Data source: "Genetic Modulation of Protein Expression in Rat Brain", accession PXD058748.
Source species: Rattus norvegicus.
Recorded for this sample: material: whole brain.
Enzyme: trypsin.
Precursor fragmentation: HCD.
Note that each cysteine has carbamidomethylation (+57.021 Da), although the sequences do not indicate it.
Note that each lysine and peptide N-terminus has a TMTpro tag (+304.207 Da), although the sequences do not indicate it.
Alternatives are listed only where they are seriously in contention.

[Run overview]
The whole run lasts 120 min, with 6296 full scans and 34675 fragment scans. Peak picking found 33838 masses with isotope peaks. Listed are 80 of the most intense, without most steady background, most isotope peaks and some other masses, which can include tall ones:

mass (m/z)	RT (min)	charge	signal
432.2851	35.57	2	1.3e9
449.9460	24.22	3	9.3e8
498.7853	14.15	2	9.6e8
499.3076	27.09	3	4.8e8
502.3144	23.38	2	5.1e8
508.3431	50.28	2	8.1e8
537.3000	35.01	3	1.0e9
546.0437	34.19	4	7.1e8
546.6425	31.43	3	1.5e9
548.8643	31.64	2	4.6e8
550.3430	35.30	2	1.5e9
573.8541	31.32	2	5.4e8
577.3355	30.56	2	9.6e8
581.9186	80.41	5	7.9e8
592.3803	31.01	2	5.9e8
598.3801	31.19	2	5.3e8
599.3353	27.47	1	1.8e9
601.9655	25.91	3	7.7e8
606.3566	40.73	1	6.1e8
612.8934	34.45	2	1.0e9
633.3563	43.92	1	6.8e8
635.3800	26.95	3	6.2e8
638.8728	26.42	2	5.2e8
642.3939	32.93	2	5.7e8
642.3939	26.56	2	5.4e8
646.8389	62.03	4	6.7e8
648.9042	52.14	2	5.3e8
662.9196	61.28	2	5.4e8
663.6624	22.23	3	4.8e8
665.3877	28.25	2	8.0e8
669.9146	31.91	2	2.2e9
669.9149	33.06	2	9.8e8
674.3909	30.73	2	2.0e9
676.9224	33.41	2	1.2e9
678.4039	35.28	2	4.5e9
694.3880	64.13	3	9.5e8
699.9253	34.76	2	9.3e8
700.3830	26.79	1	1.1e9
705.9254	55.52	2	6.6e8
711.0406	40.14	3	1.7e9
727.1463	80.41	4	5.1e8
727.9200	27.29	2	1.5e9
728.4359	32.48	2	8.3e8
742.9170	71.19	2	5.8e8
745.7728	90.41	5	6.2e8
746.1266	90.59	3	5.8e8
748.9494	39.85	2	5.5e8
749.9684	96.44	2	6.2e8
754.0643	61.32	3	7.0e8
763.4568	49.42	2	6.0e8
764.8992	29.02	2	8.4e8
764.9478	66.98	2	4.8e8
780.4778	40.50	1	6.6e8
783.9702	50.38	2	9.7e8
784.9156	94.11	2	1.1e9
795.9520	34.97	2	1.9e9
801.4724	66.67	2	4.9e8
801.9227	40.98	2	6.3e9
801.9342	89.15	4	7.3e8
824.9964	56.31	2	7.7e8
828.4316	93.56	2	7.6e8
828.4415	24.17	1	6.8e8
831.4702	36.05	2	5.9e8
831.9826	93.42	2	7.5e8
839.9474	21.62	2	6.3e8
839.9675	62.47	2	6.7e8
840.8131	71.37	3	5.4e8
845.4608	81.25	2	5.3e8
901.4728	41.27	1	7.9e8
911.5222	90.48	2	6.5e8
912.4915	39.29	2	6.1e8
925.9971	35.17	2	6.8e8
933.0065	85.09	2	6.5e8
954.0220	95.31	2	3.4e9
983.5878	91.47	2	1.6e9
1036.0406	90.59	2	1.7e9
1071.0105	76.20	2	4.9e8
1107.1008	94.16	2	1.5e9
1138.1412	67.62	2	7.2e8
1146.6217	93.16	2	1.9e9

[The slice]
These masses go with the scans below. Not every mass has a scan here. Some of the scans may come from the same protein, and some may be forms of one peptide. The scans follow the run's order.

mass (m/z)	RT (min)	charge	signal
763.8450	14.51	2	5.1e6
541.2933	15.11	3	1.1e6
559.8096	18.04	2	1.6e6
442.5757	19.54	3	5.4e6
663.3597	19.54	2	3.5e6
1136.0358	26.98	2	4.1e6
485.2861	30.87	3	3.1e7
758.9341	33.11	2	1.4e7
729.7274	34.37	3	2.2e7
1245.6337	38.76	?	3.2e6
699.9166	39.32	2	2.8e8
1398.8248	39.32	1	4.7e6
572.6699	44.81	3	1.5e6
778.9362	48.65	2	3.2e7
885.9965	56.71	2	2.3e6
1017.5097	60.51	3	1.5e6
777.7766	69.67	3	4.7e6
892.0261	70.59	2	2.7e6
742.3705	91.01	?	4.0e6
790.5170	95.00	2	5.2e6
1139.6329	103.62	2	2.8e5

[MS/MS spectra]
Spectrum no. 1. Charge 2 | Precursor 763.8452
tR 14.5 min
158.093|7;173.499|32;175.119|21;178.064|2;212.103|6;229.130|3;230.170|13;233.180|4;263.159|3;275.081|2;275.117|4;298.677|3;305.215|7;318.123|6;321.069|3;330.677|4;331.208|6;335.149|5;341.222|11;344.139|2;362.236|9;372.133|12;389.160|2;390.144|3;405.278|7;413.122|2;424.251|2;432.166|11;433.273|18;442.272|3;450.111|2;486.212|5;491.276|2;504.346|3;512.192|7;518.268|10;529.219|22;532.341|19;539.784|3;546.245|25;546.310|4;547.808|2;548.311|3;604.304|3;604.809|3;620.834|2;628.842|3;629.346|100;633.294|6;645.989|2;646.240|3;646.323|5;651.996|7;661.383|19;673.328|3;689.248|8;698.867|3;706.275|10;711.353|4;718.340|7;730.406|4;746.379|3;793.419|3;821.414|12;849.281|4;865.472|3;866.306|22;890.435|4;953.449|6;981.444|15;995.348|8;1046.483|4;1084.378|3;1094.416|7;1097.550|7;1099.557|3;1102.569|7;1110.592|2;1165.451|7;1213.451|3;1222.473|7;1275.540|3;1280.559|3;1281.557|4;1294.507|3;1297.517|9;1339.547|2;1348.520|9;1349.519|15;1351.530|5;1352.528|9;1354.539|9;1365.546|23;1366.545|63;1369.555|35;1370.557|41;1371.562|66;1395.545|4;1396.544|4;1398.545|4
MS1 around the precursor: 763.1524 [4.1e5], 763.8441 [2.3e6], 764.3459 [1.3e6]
Assigned peaks: y1 175.12, y2 335.15, y4 546.25, y5 706.28, y6 866.31, y7 995.35, y8 1094.42, y9 1165.45, b1 362.24, b2 433.27, b3 532.34, b4 661.38, b5 821.41, b6 981.44, y1-NH3 158.09, y2-NH3 318.12, y3-NH3 432.17, y4-NH3 529.22, y5-NH3 689.25, y6-NH3 849.28, a2 405.28, a3 504.35, a5 793.42, a6 953.45, CPN internal 372.13, ECC internal 450.11, tag ion 305.22
First choice: GAVECCPNCR 0.99

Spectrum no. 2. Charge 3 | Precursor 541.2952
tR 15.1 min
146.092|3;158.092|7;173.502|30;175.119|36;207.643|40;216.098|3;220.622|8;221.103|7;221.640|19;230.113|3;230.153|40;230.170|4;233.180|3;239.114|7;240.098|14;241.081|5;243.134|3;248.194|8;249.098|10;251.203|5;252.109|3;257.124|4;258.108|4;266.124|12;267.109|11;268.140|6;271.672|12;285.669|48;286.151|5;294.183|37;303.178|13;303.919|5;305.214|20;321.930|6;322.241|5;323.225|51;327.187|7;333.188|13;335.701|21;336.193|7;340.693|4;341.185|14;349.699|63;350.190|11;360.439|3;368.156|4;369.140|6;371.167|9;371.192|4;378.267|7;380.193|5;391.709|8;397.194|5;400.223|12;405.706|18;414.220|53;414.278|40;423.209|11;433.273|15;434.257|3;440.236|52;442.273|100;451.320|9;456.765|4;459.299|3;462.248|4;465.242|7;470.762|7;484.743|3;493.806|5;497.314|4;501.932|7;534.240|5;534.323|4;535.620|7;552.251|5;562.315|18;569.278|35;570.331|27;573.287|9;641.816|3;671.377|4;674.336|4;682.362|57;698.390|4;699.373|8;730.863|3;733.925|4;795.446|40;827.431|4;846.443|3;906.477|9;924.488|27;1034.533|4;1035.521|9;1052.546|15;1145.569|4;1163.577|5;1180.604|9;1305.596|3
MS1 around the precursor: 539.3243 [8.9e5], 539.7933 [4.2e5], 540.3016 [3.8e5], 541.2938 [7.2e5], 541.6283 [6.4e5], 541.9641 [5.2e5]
Assigned peaks: y1 175.12, y2 303.18, y3 440.24, y3++ 220.62, y4 569.28, y5 682.36, y6 795.45, y7 924.49, y8 1052.55, y9 1180.60, b1 442.27, b1++ 221.64, b2 570.33, b2++ 285.67, b3 698.39, b3++ 349.70, b4 827.43, b4++ 414.22, b5++ 470.76, y1-NH3 158.09, y2-NH3 286.15, y3-NH3 423.21, y4-NH3 552.25, y7-H2O 906.48, y8-H2O 1034.53, y8-NH3 1035.52, y9-NH3 1163.58, b3-H2O++ 340.69, b3-NH3++ 341.19, b4-NH3++ 405.71, b5-NH3++ 462.25, a1 414.28, precursor-NH3+++ 535.62, QE-CO internal 230.11, EH-CO internal 239.11, QE-H2O internal 240.10, EL internal 243.13, EH-H2O internal 249.10, QQ internal 257.12, QE internal 258.11, HQ internal 266.12, EH internal 267.11, QEL internal 371.19, LEH internal 380.19, tag ion 305.21
First choice: HQQELLEHQR 0.99

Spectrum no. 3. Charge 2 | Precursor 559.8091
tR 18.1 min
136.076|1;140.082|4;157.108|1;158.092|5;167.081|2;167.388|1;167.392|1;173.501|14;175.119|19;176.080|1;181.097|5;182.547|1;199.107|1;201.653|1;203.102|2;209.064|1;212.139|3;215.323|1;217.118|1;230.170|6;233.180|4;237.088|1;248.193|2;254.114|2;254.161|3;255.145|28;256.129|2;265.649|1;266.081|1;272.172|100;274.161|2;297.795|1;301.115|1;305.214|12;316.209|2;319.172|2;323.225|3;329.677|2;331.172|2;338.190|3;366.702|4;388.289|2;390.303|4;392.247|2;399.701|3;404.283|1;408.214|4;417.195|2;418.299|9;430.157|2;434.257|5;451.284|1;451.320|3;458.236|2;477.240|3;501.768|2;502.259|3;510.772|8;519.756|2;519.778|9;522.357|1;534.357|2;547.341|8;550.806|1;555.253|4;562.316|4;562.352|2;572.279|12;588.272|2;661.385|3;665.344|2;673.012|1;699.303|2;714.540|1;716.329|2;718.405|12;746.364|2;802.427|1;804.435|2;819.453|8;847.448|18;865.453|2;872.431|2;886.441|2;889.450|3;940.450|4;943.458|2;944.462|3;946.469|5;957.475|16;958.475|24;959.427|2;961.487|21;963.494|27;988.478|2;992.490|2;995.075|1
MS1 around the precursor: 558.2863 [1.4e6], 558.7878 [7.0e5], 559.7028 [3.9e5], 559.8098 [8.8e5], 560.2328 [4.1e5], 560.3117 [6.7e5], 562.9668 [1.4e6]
Assigned peaks: y1 175.12, y2 272.17, y4 458.24, y5 572.28, b1 418.30, b2 547.34, b3 661.39, b4 718.41, b5 847.45, y1-H2O 157.11, y1-NH3 158.09, y2-H2O 254.16, y2-NH3 255.15, y5-NH3 555.25, a1 390.30, a5 819.45, precursor-H2O++ 550.81, ENG internal 301.12, ENGE internal 430.16, tag ion 305.21
First choice: LENGEPR 0.75

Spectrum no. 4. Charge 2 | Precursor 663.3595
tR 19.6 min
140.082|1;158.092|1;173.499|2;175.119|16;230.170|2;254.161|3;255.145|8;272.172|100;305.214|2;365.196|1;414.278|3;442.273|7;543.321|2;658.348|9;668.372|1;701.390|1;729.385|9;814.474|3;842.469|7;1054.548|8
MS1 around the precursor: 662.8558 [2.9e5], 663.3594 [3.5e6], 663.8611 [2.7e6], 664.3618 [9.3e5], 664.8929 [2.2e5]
Assigned peaks: y1 175.12, y2 272.17, y6 668.37, b1 442.27, b2 543.32, b3 658.35, b4 729.39, b4++ 365.20, b5 842.47, b7 1054.55, y1-NH3 158.09, y2-H2O 254.16, y2-NH3 255.15, a1 414.28, a4 701.39, a5 814.47, tag ion 305.21
First choice: HTDAIPDPR 0.99

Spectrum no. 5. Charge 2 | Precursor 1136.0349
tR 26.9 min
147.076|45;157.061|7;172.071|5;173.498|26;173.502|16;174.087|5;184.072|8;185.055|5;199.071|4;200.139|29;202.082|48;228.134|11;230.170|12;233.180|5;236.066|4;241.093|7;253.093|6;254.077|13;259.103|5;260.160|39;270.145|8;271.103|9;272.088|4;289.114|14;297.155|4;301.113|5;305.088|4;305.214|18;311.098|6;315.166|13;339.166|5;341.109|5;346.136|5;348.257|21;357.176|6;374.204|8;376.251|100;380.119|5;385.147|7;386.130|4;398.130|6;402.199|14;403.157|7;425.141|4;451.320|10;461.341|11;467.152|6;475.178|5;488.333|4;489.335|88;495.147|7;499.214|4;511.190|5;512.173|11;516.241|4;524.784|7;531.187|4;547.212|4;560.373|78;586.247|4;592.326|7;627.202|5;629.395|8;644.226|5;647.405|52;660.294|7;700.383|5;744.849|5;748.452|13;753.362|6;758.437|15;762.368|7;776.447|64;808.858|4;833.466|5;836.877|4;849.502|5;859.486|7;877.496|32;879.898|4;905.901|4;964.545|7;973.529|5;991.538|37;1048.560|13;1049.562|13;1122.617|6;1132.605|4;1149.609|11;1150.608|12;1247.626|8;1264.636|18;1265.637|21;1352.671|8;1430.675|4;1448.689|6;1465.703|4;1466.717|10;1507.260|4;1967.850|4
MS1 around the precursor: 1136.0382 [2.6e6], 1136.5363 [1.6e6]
Assigned peaks: y1 147.08, y2 260.16, y3 374.20, b1 376.25, b2 489.34, b3 560.37, b4 647.41, b5 776.45, b6 877.50, b7 991.54, b8 1048.56, b9 1149.61, b10 1264.64, b12 1465.70, y3-NH3 357.18, b4-H2O 629.40, b5-H2O 758.44, b6-H2O 859.49, b7-H2O 973.53, b12-NH3 1448.69, a1 348.26, a2 461.34, a5 748.45, a6 849.50, NG internal 172.07, SN-CO internal 174.09, SN-H2O internal 184.07, NI-CO internal 200.14, SN internal 202.08, NI internal 228.13, SNG-H2O internal 241.09, SNG internal 259.10, SNS-H2O internal 271.10, SNS internal 289.11, SNI-H2O internal 297.16, SNI internal 315.17, SNGS internal 346.14, SSNI internal 402.20, NSSN internal 403.16, tag ion 305.21, b8 M+1 1049.56, b9 M+1 1150.61, b10 M+1 1265.64
First choice: ALASETNGTDSNGSNSSNIQ 0.99

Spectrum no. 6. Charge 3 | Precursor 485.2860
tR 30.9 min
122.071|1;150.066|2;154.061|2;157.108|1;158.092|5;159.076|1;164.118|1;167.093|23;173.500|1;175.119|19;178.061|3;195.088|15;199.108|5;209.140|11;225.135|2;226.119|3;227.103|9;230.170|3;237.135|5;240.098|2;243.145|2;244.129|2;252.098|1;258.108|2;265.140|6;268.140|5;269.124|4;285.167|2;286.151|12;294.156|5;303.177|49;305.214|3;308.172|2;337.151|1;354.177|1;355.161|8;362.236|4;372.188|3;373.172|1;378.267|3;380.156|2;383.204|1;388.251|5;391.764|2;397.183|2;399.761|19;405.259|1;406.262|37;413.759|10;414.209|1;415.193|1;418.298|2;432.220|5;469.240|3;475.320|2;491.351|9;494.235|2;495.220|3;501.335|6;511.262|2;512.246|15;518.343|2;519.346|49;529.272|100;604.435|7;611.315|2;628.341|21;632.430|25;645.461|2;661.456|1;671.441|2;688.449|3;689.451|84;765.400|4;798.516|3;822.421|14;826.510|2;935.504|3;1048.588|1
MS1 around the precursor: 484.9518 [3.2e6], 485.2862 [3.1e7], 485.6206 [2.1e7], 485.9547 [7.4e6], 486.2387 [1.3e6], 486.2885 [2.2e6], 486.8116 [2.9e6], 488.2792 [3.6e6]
Assigned peaks: y1 175.12, y2 303.18, y3 432.22, y4 529.27, y4++ 265.14, y5 628.34, y6 765.40, y6++ 383.20, y7 822.42, y8 935.50, y9 1048.59, b1 406.26, b2 519.35, b3 632.43, b4 689.45, b5 826.51, b5++ 413.76, y1-H2O 157.11, y1-NH3 158.09, y2-H2O 285.17, y2-NH3 286.15, y3-H2O 414.21, y3-NH3 415.19, y4-H2O 511.26, y4-NH3 512.25, y5-NH3 611.32, b2-H2O 501.34, b4-H2O 671.44, a1 378.27, a2 491.35, a3 604.44, a4 661.46, a5 798.52, GH-CO internal 167.09, GH internal 195.09, PE-CO internal 199.11, HV-CO internal 209.14, PE internal 227.10, HV internal 237.14, EQ-H2O internal 240.10, EQ internal 258.11, GHV internal 294.16, IGH internal 308.17, PEQ-H2O internal 337.15, PEQ internal 355.16, tag ion 305.21
First choice: TLIGHVPEQR 0.99

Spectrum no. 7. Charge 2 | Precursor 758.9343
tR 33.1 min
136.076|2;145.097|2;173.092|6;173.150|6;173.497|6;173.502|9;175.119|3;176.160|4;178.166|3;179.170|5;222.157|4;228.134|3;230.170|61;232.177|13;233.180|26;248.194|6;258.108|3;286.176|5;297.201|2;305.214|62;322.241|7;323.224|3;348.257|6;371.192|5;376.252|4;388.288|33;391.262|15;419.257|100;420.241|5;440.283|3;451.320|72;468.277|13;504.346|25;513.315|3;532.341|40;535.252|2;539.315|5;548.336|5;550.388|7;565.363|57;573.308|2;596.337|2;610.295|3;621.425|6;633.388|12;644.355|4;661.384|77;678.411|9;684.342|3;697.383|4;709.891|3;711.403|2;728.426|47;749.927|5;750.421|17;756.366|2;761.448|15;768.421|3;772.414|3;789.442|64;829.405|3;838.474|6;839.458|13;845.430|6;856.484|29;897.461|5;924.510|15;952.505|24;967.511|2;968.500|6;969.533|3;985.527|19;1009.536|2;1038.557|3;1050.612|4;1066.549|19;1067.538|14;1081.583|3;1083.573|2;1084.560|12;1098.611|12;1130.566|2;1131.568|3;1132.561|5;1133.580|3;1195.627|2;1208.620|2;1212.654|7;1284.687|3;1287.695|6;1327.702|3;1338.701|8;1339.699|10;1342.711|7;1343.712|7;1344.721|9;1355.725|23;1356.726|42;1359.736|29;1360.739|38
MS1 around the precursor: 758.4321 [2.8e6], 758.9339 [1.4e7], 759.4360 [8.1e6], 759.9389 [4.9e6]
Assigned peaks: y1 451.32, y2 565.36, y3 728.43, y4 856.48, y5 985.53, y6 1098.61, b1 419.26, b2 532.34, b3 661.38, b4 789.44, b5 952.51, b6 1066.55, y2-NH3 548.34, y3-NH3 711.40, y4-H2O 838.47, y4-NH3 839.46, y5-H2O 967.51, y5-NH3 968.50, y6-NH3 1081.58, b3-NH3 644.36, b4-NH3 772.41, a1 391.26, a2 504.35, a3 633.39, a4 761.45, a5 924.51, a6 1038.56, precursor-H2O++ 749.93, precursor-NH3++ 750.42, EQ internal 258.11, LEQ internal 371.19, Y immonium 136.08, tag ion 305.21
First choice: NLEQYNK 0.99

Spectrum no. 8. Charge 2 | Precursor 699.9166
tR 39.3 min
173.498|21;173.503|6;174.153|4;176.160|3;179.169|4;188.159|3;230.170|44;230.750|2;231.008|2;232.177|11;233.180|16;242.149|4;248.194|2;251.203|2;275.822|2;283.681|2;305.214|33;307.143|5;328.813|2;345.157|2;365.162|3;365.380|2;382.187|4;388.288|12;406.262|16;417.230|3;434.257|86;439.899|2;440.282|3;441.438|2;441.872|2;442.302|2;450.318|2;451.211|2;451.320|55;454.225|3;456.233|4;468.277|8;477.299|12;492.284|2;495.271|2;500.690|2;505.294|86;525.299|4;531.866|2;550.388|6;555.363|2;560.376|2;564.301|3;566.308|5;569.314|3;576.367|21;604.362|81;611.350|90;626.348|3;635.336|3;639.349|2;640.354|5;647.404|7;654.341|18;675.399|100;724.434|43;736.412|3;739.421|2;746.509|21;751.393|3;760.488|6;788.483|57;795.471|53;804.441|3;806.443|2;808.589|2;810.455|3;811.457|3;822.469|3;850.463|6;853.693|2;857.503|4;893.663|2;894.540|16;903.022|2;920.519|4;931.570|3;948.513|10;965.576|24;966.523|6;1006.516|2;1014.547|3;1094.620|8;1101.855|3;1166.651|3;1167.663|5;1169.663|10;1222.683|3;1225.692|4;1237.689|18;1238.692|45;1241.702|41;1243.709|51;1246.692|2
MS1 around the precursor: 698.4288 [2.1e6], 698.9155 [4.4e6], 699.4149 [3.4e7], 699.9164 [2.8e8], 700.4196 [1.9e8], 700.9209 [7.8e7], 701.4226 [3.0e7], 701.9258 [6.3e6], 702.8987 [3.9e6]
Assigned peaks: y1 451.32, y2 611.35, y3 724.43, y4 795.47, y5 894.54, y6 965.58, b1 434.26, b2 505.29, b3 604.36, b4 675.40, b5 788.48, b6 948.51, a1 406.26, a2 477.30, a3 576.37, a4 647.40, a5 760.49, a6 920.52, AVA internal 242.15, AIC internal 345.16, tag ion 305.21
First choice: EAVAICK 0.99

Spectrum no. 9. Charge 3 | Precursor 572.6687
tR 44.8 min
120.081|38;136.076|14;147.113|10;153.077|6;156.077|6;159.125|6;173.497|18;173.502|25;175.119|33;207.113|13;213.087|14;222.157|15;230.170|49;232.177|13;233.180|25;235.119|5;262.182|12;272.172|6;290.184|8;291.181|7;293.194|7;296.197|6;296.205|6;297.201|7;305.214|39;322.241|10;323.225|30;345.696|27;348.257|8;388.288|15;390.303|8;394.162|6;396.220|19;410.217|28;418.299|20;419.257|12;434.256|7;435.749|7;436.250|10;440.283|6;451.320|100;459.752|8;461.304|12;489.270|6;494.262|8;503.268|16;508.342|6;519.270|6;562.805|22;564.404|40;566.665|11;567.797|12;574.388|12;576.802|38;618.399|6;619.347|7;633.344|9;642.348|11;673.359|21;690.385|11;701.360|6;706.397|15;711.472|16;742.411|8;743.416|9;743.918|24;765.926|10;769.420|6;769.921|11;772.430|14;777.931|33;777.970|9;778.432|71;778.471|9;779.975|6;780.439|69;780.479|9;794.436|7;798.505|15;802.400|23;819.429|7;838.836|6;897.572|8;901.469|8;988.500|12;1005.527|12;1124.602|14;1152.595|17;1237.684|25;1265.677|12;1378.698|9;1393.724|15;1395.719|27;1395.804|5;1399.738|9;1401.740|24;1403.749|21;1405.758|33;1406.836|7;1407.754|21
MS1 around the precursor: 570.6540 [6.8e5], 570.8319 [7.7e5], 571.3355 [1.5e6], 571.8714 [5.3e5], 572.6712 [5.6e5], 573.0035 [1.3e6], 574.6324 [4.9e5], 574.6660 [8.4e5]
Assigned peaks: y1 451.32, y2 564.40, y3 711.47, y4 798.51, y5 897.57, b1 419.26, b3 690.39, b3++ 345.70, b4 819.43, b4++ 410.22, b5++ 459.75, b6 1005.53, b6++ 503.27, b7 1152.60, b7++ 576.80, b8 1265.68, b8++ 633.34, y5-H2O++ 440.28, b3-NH3 673.36, b4-NH3 802.40, b5-NH3 901.47, b6-NH3 988.50, b6-H2O++ 494.26, b7-H2O++ 567.80, a7 1124.60, a8 1237.68, precursor-H2O+++ 566.67, F immonium 120.08, tag ion 305.21
First choice: NRDEVSFIK 0.99

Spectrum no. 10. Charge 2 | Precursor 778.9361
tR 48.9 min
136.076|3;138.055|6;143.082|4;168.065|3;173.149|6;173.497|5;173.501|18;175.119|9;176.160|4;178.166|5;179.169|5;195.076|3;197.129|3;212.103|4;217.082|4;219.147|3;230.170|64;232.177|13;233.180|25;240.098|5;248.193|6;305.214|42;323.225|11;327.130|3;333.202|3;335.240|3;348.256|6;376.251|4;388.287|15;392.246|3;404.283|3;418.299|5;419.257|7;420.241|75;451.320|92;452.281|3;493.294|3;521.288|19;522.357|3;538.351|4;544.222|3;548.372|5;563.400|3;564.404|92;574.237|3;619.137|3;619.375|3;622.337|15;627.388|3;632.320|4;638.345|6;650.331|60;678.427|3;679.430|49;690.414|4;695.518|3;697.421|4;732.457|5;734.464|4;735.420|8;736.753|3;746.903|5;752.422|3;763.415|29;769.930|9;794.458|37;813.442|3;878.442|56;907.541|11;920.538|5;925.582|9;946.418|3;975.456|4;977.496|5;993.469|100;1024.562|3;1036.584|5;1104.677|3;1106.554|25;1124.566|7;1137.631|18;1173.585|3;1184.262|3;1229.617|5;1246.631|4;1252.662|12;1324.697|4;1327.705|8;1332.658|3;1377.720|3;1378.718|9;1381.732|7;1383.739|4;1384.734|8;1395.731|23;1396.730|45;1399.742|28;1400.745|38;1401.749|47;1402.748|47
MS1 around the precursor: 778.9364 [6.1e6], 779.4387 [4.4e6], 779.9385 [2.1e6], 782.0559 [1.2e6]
Assigned peaks: y1 451.32, y2 564.40, y3 679.43, y4 794.46, y5 907.54, y6 1036.58, y7 1137.63, b1 420.24, b2 521.29, b3 650.33, b4 763.42, b5 878.44, b6 993.47, b7 1106.55, b3-H2O 632.32, b6-H2O 975.46, a1 392.25, a2 493.29, a3 622.34, a4 735.42, precursor-H2O++ 769.93, tag ion 305.21
First choice: DTEIDDLK 0.99

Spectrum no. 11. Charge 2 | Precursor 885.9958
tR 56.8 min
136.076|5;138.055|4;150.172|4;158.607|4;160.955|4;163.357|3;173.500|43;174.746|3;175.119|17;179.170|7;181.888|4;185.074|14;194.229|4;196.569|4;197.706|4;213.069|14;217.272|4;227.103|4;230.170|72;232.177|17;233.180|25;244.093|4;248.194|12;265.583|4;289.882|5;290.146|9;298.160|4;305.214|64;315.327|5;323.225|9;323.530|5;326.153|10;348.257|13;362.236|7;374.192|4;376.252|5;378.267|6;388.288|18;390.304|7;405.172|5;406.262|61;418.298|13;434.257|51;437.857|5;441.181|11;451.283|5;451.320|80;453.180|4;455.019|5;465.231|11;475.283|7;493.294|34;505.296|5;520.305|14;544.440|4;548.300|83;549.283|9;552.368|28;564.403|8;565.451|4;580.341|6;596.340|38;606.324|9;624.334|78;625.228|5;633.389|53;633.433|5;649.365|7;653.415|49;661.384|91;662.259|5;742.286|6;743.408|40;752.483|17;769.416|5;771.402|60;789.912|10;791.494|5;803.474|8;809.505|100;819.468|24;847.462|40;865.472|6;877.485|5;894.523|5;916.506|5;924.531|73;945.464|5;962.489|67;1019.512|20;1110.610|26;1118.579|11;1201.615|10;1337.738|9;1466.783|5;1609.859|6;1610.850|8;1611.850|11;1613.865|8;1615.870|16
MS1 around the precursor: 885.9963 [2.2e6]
Assigned peaks: y1 451.32, y2 552.37, y3 653.42, y4 752.48, y5 809.51, y6 924.53, y7 1110.61, y9 1337.74, b1 434.26, b2 548.30, b3 661.38, b4 847.46, b5 962.49, b6 1019.51, b7 1118.58, y5-H2O 791.49, b5-NH3 945.46, b8-H2O 1201.62, a1 406.26, a2 520.31, a3 633.39, a4 819.47, precursor-NH3++ 877.49, tag ion 305.21
First choice: ENIWDGVTTK 0.99

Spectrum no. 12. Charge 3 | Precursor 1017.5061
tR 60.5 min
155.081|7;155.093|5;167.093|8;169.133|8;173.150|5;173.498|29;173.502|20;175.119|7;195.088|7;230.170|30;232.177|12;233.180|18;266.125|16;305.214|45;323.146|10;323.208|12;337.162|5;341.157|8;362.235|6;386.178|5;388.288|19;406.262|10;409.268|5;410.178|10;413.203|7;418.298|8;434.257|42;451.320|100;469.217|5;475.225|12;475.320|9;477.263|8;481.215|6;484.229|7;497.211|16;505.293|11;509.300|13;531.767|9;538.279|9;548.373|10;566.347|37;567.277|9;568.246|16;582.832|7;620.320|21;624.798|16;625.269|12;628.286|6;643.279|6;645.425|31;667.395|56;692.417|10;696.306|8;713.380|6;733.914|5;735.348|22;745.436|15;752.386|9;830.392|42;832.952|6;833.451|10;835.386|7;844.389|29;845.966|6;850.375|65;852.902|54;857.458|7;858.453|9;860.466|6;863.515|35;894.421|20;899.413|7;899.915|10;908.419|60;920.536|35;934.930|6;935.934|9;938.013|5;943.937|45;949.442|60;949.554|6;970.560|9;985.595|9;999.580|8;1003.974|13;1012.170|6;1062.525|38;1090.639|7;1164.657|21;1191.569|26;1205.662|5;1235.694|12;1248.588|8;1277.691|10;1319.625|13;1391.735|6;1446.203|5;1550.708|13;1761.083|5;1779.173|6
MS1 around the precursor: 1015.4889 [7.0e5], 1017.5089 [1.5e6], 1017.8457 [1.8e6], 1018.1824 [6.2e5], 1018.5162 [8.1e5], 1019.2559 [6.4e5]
Assigned peaks: y1 451.32, y2 566.35, y3 667.40, y5 863.52, y6 920.54, y7++ 509.30, y8 1164.66, y8++ 582.83, y9 1235.69, b1 434.26, b2 505.29, b3 620.32, b4 735.35, b5 850.38, b6 949.44, b7 1062.53, b8 1191.57, b9 1248.59, b10 1319.63, b13 1550.71, b14++ 844.39, b15++ 908.42, b16++ 943.94, y7-H2O 999.58, b14-H2O++ 835.39, b15-H2O++ 899.41, b16-H2O++ 934.93, a1 406.26, PG internal 155.08, GH-CO internal 167.09, GH internal 195.09, HQ internal 266.13, GHQ internal 323.15, HQA internal 337.16, SGHQ internal 410.18, PVTD internal 413.20, HQAF internal 484.23, PGPVTD internal 567.28, tag ion 305.21, b15-H2O++ M+1 899.92
First choice: EADDDVIEGASSGHQAFPGPVTDK 0.99

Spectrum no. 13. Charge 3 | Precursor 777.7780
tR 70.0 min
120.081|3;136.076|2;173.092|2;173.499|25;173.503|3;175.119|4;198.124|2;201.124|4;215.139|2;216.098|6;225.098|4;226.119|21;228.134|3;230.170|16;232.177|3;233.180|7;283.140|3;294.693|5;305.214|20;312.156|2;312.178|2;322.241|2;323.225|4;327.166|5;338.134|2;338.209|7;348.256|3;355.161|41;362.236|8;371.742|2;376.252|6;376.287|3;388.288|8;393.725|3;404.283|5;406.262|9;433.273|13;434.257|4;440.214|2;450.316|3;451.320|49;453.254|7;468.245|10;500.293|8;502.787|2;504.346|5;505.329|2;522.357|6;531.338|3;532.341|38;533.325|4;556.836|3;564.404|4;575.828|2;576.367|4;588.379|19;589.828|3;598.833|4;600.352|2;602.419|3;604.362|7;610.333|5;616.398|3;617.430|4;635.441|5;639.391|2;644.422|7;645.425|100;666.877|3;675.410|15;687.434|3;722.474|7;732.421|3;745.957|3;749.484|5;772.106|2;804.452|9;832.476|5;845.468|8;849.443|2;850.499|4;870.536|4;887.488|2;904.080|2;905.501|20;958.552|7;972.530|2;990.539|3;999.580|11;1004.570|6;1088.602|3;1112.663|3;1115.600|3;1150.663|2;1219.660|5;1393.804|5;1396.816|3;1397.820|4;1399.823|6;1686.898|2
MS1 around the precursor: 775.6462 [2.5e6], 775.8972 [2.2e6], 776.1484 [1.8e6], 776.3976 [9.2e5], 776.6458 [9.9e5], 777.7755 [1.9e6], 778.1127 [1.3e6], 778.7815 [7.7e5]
Assigned peaks: y1 451.32, y2 588.38, y2++ 294.69, y3 675.41, y3++ 338.21, y4 804.45, y5 905.50, y5++ 453.25, y6 1004.57, y6++ 502.79, y8 1219.66, y8++ 610.33, y9++ 666.88, y12 1686.90, b1 362.24, b2 433.27, b3 532.34, b4 645.43, b6 870.54, b7 999.58, b8 1112.66, y4-H2O++ 393.73, y5-H2O 887.49, y7-NH3 1115.60, a3 504.35, a4 617.43, precursor-NH3+++ 772.11, PQ-CO internal 198.12, IS internal 201.12, SQ internal 216.10, SH internal 225.10, PQ internal 226.12, QV internal 228.13, PQE internal 355.16, LPQE internal 468.25, tag ion 305.21
First choice: GAVLPQEISQVTESHK 0.99

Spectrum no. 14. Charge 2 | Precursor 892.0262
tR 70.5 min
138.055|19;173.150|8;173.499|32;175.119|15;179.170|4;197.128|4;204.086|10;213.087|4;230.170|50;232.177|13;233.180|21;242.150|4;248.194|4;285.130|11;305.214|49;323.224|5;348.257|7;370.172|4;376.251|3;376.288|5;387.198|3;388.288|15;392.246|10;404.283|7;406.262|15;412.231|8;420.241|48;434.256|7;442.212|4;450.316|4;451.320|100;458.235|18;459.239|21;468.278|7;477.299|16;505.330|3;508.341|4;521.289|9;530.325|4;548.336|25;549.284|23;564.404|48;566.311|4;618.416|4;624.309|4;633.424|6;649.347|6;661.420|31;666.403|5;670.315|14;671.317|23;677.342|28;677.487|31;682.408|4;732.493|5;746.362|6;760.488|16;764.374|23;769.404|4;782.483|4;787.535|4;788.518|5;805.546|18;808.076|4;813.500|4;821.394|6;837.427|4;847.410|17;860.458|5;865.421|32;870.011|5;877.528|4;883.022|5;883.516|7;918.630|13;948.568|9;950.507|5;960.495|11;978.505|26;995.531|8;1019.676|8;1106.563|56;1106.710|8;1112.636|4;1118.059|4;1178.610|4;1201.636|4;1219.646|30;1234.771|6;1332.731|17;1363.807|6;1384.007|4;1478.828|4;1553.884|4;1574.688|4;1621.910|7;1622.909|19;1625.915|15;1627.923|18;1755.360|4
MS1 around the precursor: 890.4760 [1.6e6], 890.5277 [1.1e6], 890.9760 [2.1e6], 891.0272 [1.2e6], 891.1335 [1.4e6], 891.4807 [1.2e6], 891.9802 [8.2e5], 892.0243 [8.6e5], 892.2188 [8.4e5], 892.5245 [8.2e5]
Assigned peaks: y1 451.32, y2 564.40, y3 677.49, y4 805.55, y5 918.63, y6 1019.68, y7 1106.71, y8 1234.77, y9 1363.81, y9++ 682.41, b1 420.24, b2 549.28, b3 677.34, b4 764.37, b5 865.42, b6 978.51, b7 1106.56, b8 1219.65, b9 1332.73, y4-H2O 787.54, y4-NH3 788.52, b4-H2O 746.36, b5-H2O 847.41, b6-H2O 960.50, b8-H2O 1201.64, a1 392.25, a2 521.29, a3 649.35, a5 837.43, a6 950.51, precursor-H2O++ 883.02, precursor-NH3++ 883.52, LQ internal 242.15, tag ion 305.21
First choice: DEQSTLQLLK 0.99

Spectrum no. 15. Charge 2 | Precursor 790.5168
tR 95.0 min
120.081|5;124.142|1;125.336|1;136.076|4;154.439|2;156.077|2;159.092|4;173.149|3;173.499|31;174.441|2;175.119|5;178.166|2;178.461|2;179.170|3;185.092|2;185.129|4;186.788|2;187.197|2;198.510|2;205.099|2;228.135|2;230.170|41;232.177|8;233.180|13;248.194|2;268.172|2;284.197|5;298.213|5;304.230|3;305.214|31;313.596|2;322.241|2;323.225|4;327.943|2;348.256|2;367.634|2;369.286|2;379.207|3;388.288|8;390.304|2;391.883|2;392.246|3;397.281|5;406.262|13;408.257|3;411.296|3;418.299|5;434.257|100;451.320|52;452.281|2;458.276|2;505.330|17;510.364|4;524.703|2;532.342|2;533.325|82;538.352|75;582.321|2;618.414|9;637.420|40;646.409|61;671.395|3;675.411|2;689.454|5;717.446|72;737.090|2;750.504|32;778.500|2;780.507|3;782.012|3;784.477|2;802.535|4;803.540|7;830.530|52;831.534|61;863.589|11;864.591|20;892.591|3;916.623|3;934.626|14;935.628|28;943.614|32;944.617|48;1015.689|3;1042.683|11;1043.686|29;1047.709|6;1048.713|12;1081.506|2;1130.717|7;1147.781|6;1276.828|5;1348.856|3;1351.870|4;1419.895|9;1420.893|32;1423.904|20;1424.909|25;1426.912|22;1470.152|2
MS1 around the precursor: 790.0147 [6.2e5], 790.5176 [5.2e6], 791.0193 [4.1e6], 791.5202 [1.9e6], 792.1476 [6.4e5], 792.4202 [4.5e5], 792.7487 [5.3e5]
Assigned peaks: y1 451.32, y2 538.35, y3 637.42, y4 750.50, y5 863.59, y6 934.63, y7 1047.71, b1 434.26, b2 533.33, b3 646.41, b4 717.45, b5 830.53, b6 943.61, b7 1042.68, y6-H2O 916.62, a1 406.26, a2 505.33, a3 618.41, a4 689.45, a5 802.54, IA internal 185.13, VIA internal 284.20, IAL internal 298.21, VIAL internal 397.28, IALL internal 411.30, tag ion 305.21
First choice: EVIALLVSK 0.99

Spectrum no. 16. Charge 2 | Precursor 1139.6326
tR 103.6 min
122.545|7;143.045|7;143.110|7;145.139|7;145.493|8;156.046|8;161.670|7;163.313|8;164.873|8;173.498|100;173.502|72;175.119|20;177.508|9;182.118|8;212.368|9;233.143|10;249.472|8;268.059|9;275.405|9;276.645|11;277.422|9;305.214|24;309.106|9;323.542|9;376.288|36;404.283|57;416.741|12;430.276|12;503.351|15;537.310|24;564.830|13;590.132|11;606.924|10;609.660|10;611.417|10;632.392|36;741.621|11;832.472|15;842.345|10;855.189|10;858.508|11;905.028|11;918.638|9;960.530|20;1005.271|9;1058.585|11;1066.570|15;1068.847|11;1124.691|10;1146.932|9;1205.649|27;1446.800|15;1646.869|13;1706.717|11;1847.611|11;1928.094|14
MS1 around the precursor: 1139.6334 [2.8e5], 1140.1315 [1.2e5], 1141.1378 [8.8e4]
Assigned peaks: y1 175.12, y4 430.28, y8 858.51, y10 1058.59, y11 1205.65, y13 1446.80, y15 1646.87, b1 404.28, b2 503.35, b3 632.39, b5 832.47, b6 960.53, a1 376.29, tag ion 305.21
First choice: VVEAEQLFAEVTEVAALR 0.99

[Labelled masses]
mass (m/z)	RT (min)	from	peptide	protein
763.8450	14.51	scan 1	GAVECCPNCR	Dnaja1
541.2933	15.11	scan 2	HQQELLEHQR	Hdac4
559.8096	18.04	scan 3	LENGEPR (uncertain)	Receptor-type tyrosine-protein phosphatase F (Q4JFC6), if the peptide is right
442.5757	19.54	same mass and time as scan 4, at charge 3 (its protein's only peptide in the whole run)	HTDAIPDPR	Atp2a3 (rests on one peptide)
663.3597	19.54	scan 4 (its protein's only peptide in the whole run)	HTDAIPDPR	Atp2a3 (rests on one peptide)
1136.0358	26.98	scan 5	ALASETNGTDSNGSNSSNIQ	Ppp3ca
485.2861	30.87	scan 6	TLIGHVPEQR	Pck2
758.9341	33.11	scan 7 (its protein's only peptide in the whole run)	NLEQYNK	Smc3 (rests on one peptide)
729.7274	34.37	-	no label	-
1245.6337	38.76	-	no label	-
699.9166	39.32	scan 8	EAVAICK	Prkcb (or a close relative)
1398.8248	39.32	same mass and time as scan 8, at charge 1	EAVAICK	Prkcb (or a close relative)
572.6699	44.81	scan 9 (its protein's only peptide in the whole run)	NRDEVSFIK	Snrnp25 (rests on one peptide)
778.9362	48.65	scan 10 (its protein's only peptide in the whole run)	DTEIDDLK	Snph (rests on one peptide)
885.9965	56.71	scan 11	ENIWDGVTTK	Prkcb
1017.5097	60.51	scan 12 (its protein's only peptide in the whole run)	EADDDVIEGASSGHQAFPGPVTDK	Lbhd2 (rests on one peptide)
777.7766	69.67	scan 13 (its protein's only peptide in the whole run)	GAVLPQEISQVTESHK	Xrn1 (rests on one peptide)
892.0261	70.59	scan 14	DEQSTLQLLK	Sptbn4
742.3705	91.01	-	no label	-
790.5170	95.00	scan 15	EVIALLVSK	Cadps2
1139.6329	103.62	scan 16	VVEAEQLFAEVTEVAALR	Sptbn4

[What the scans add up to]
- Scans 8 and 11: 2 peptides of Protein kinase C beta type (Prkcb, P68403). These scans cover residues 490-499 and 567-573 of its 671 residues. 1 of the peptides could also come from a close relative.
- Scans 14 and 16: 2 peptides of Spectrin, beta, non-erythrocytic 4 (Sptbn4, A0A0G2K677). These scans cover residues 900-917 and 1696-1705 of its 2609 residues.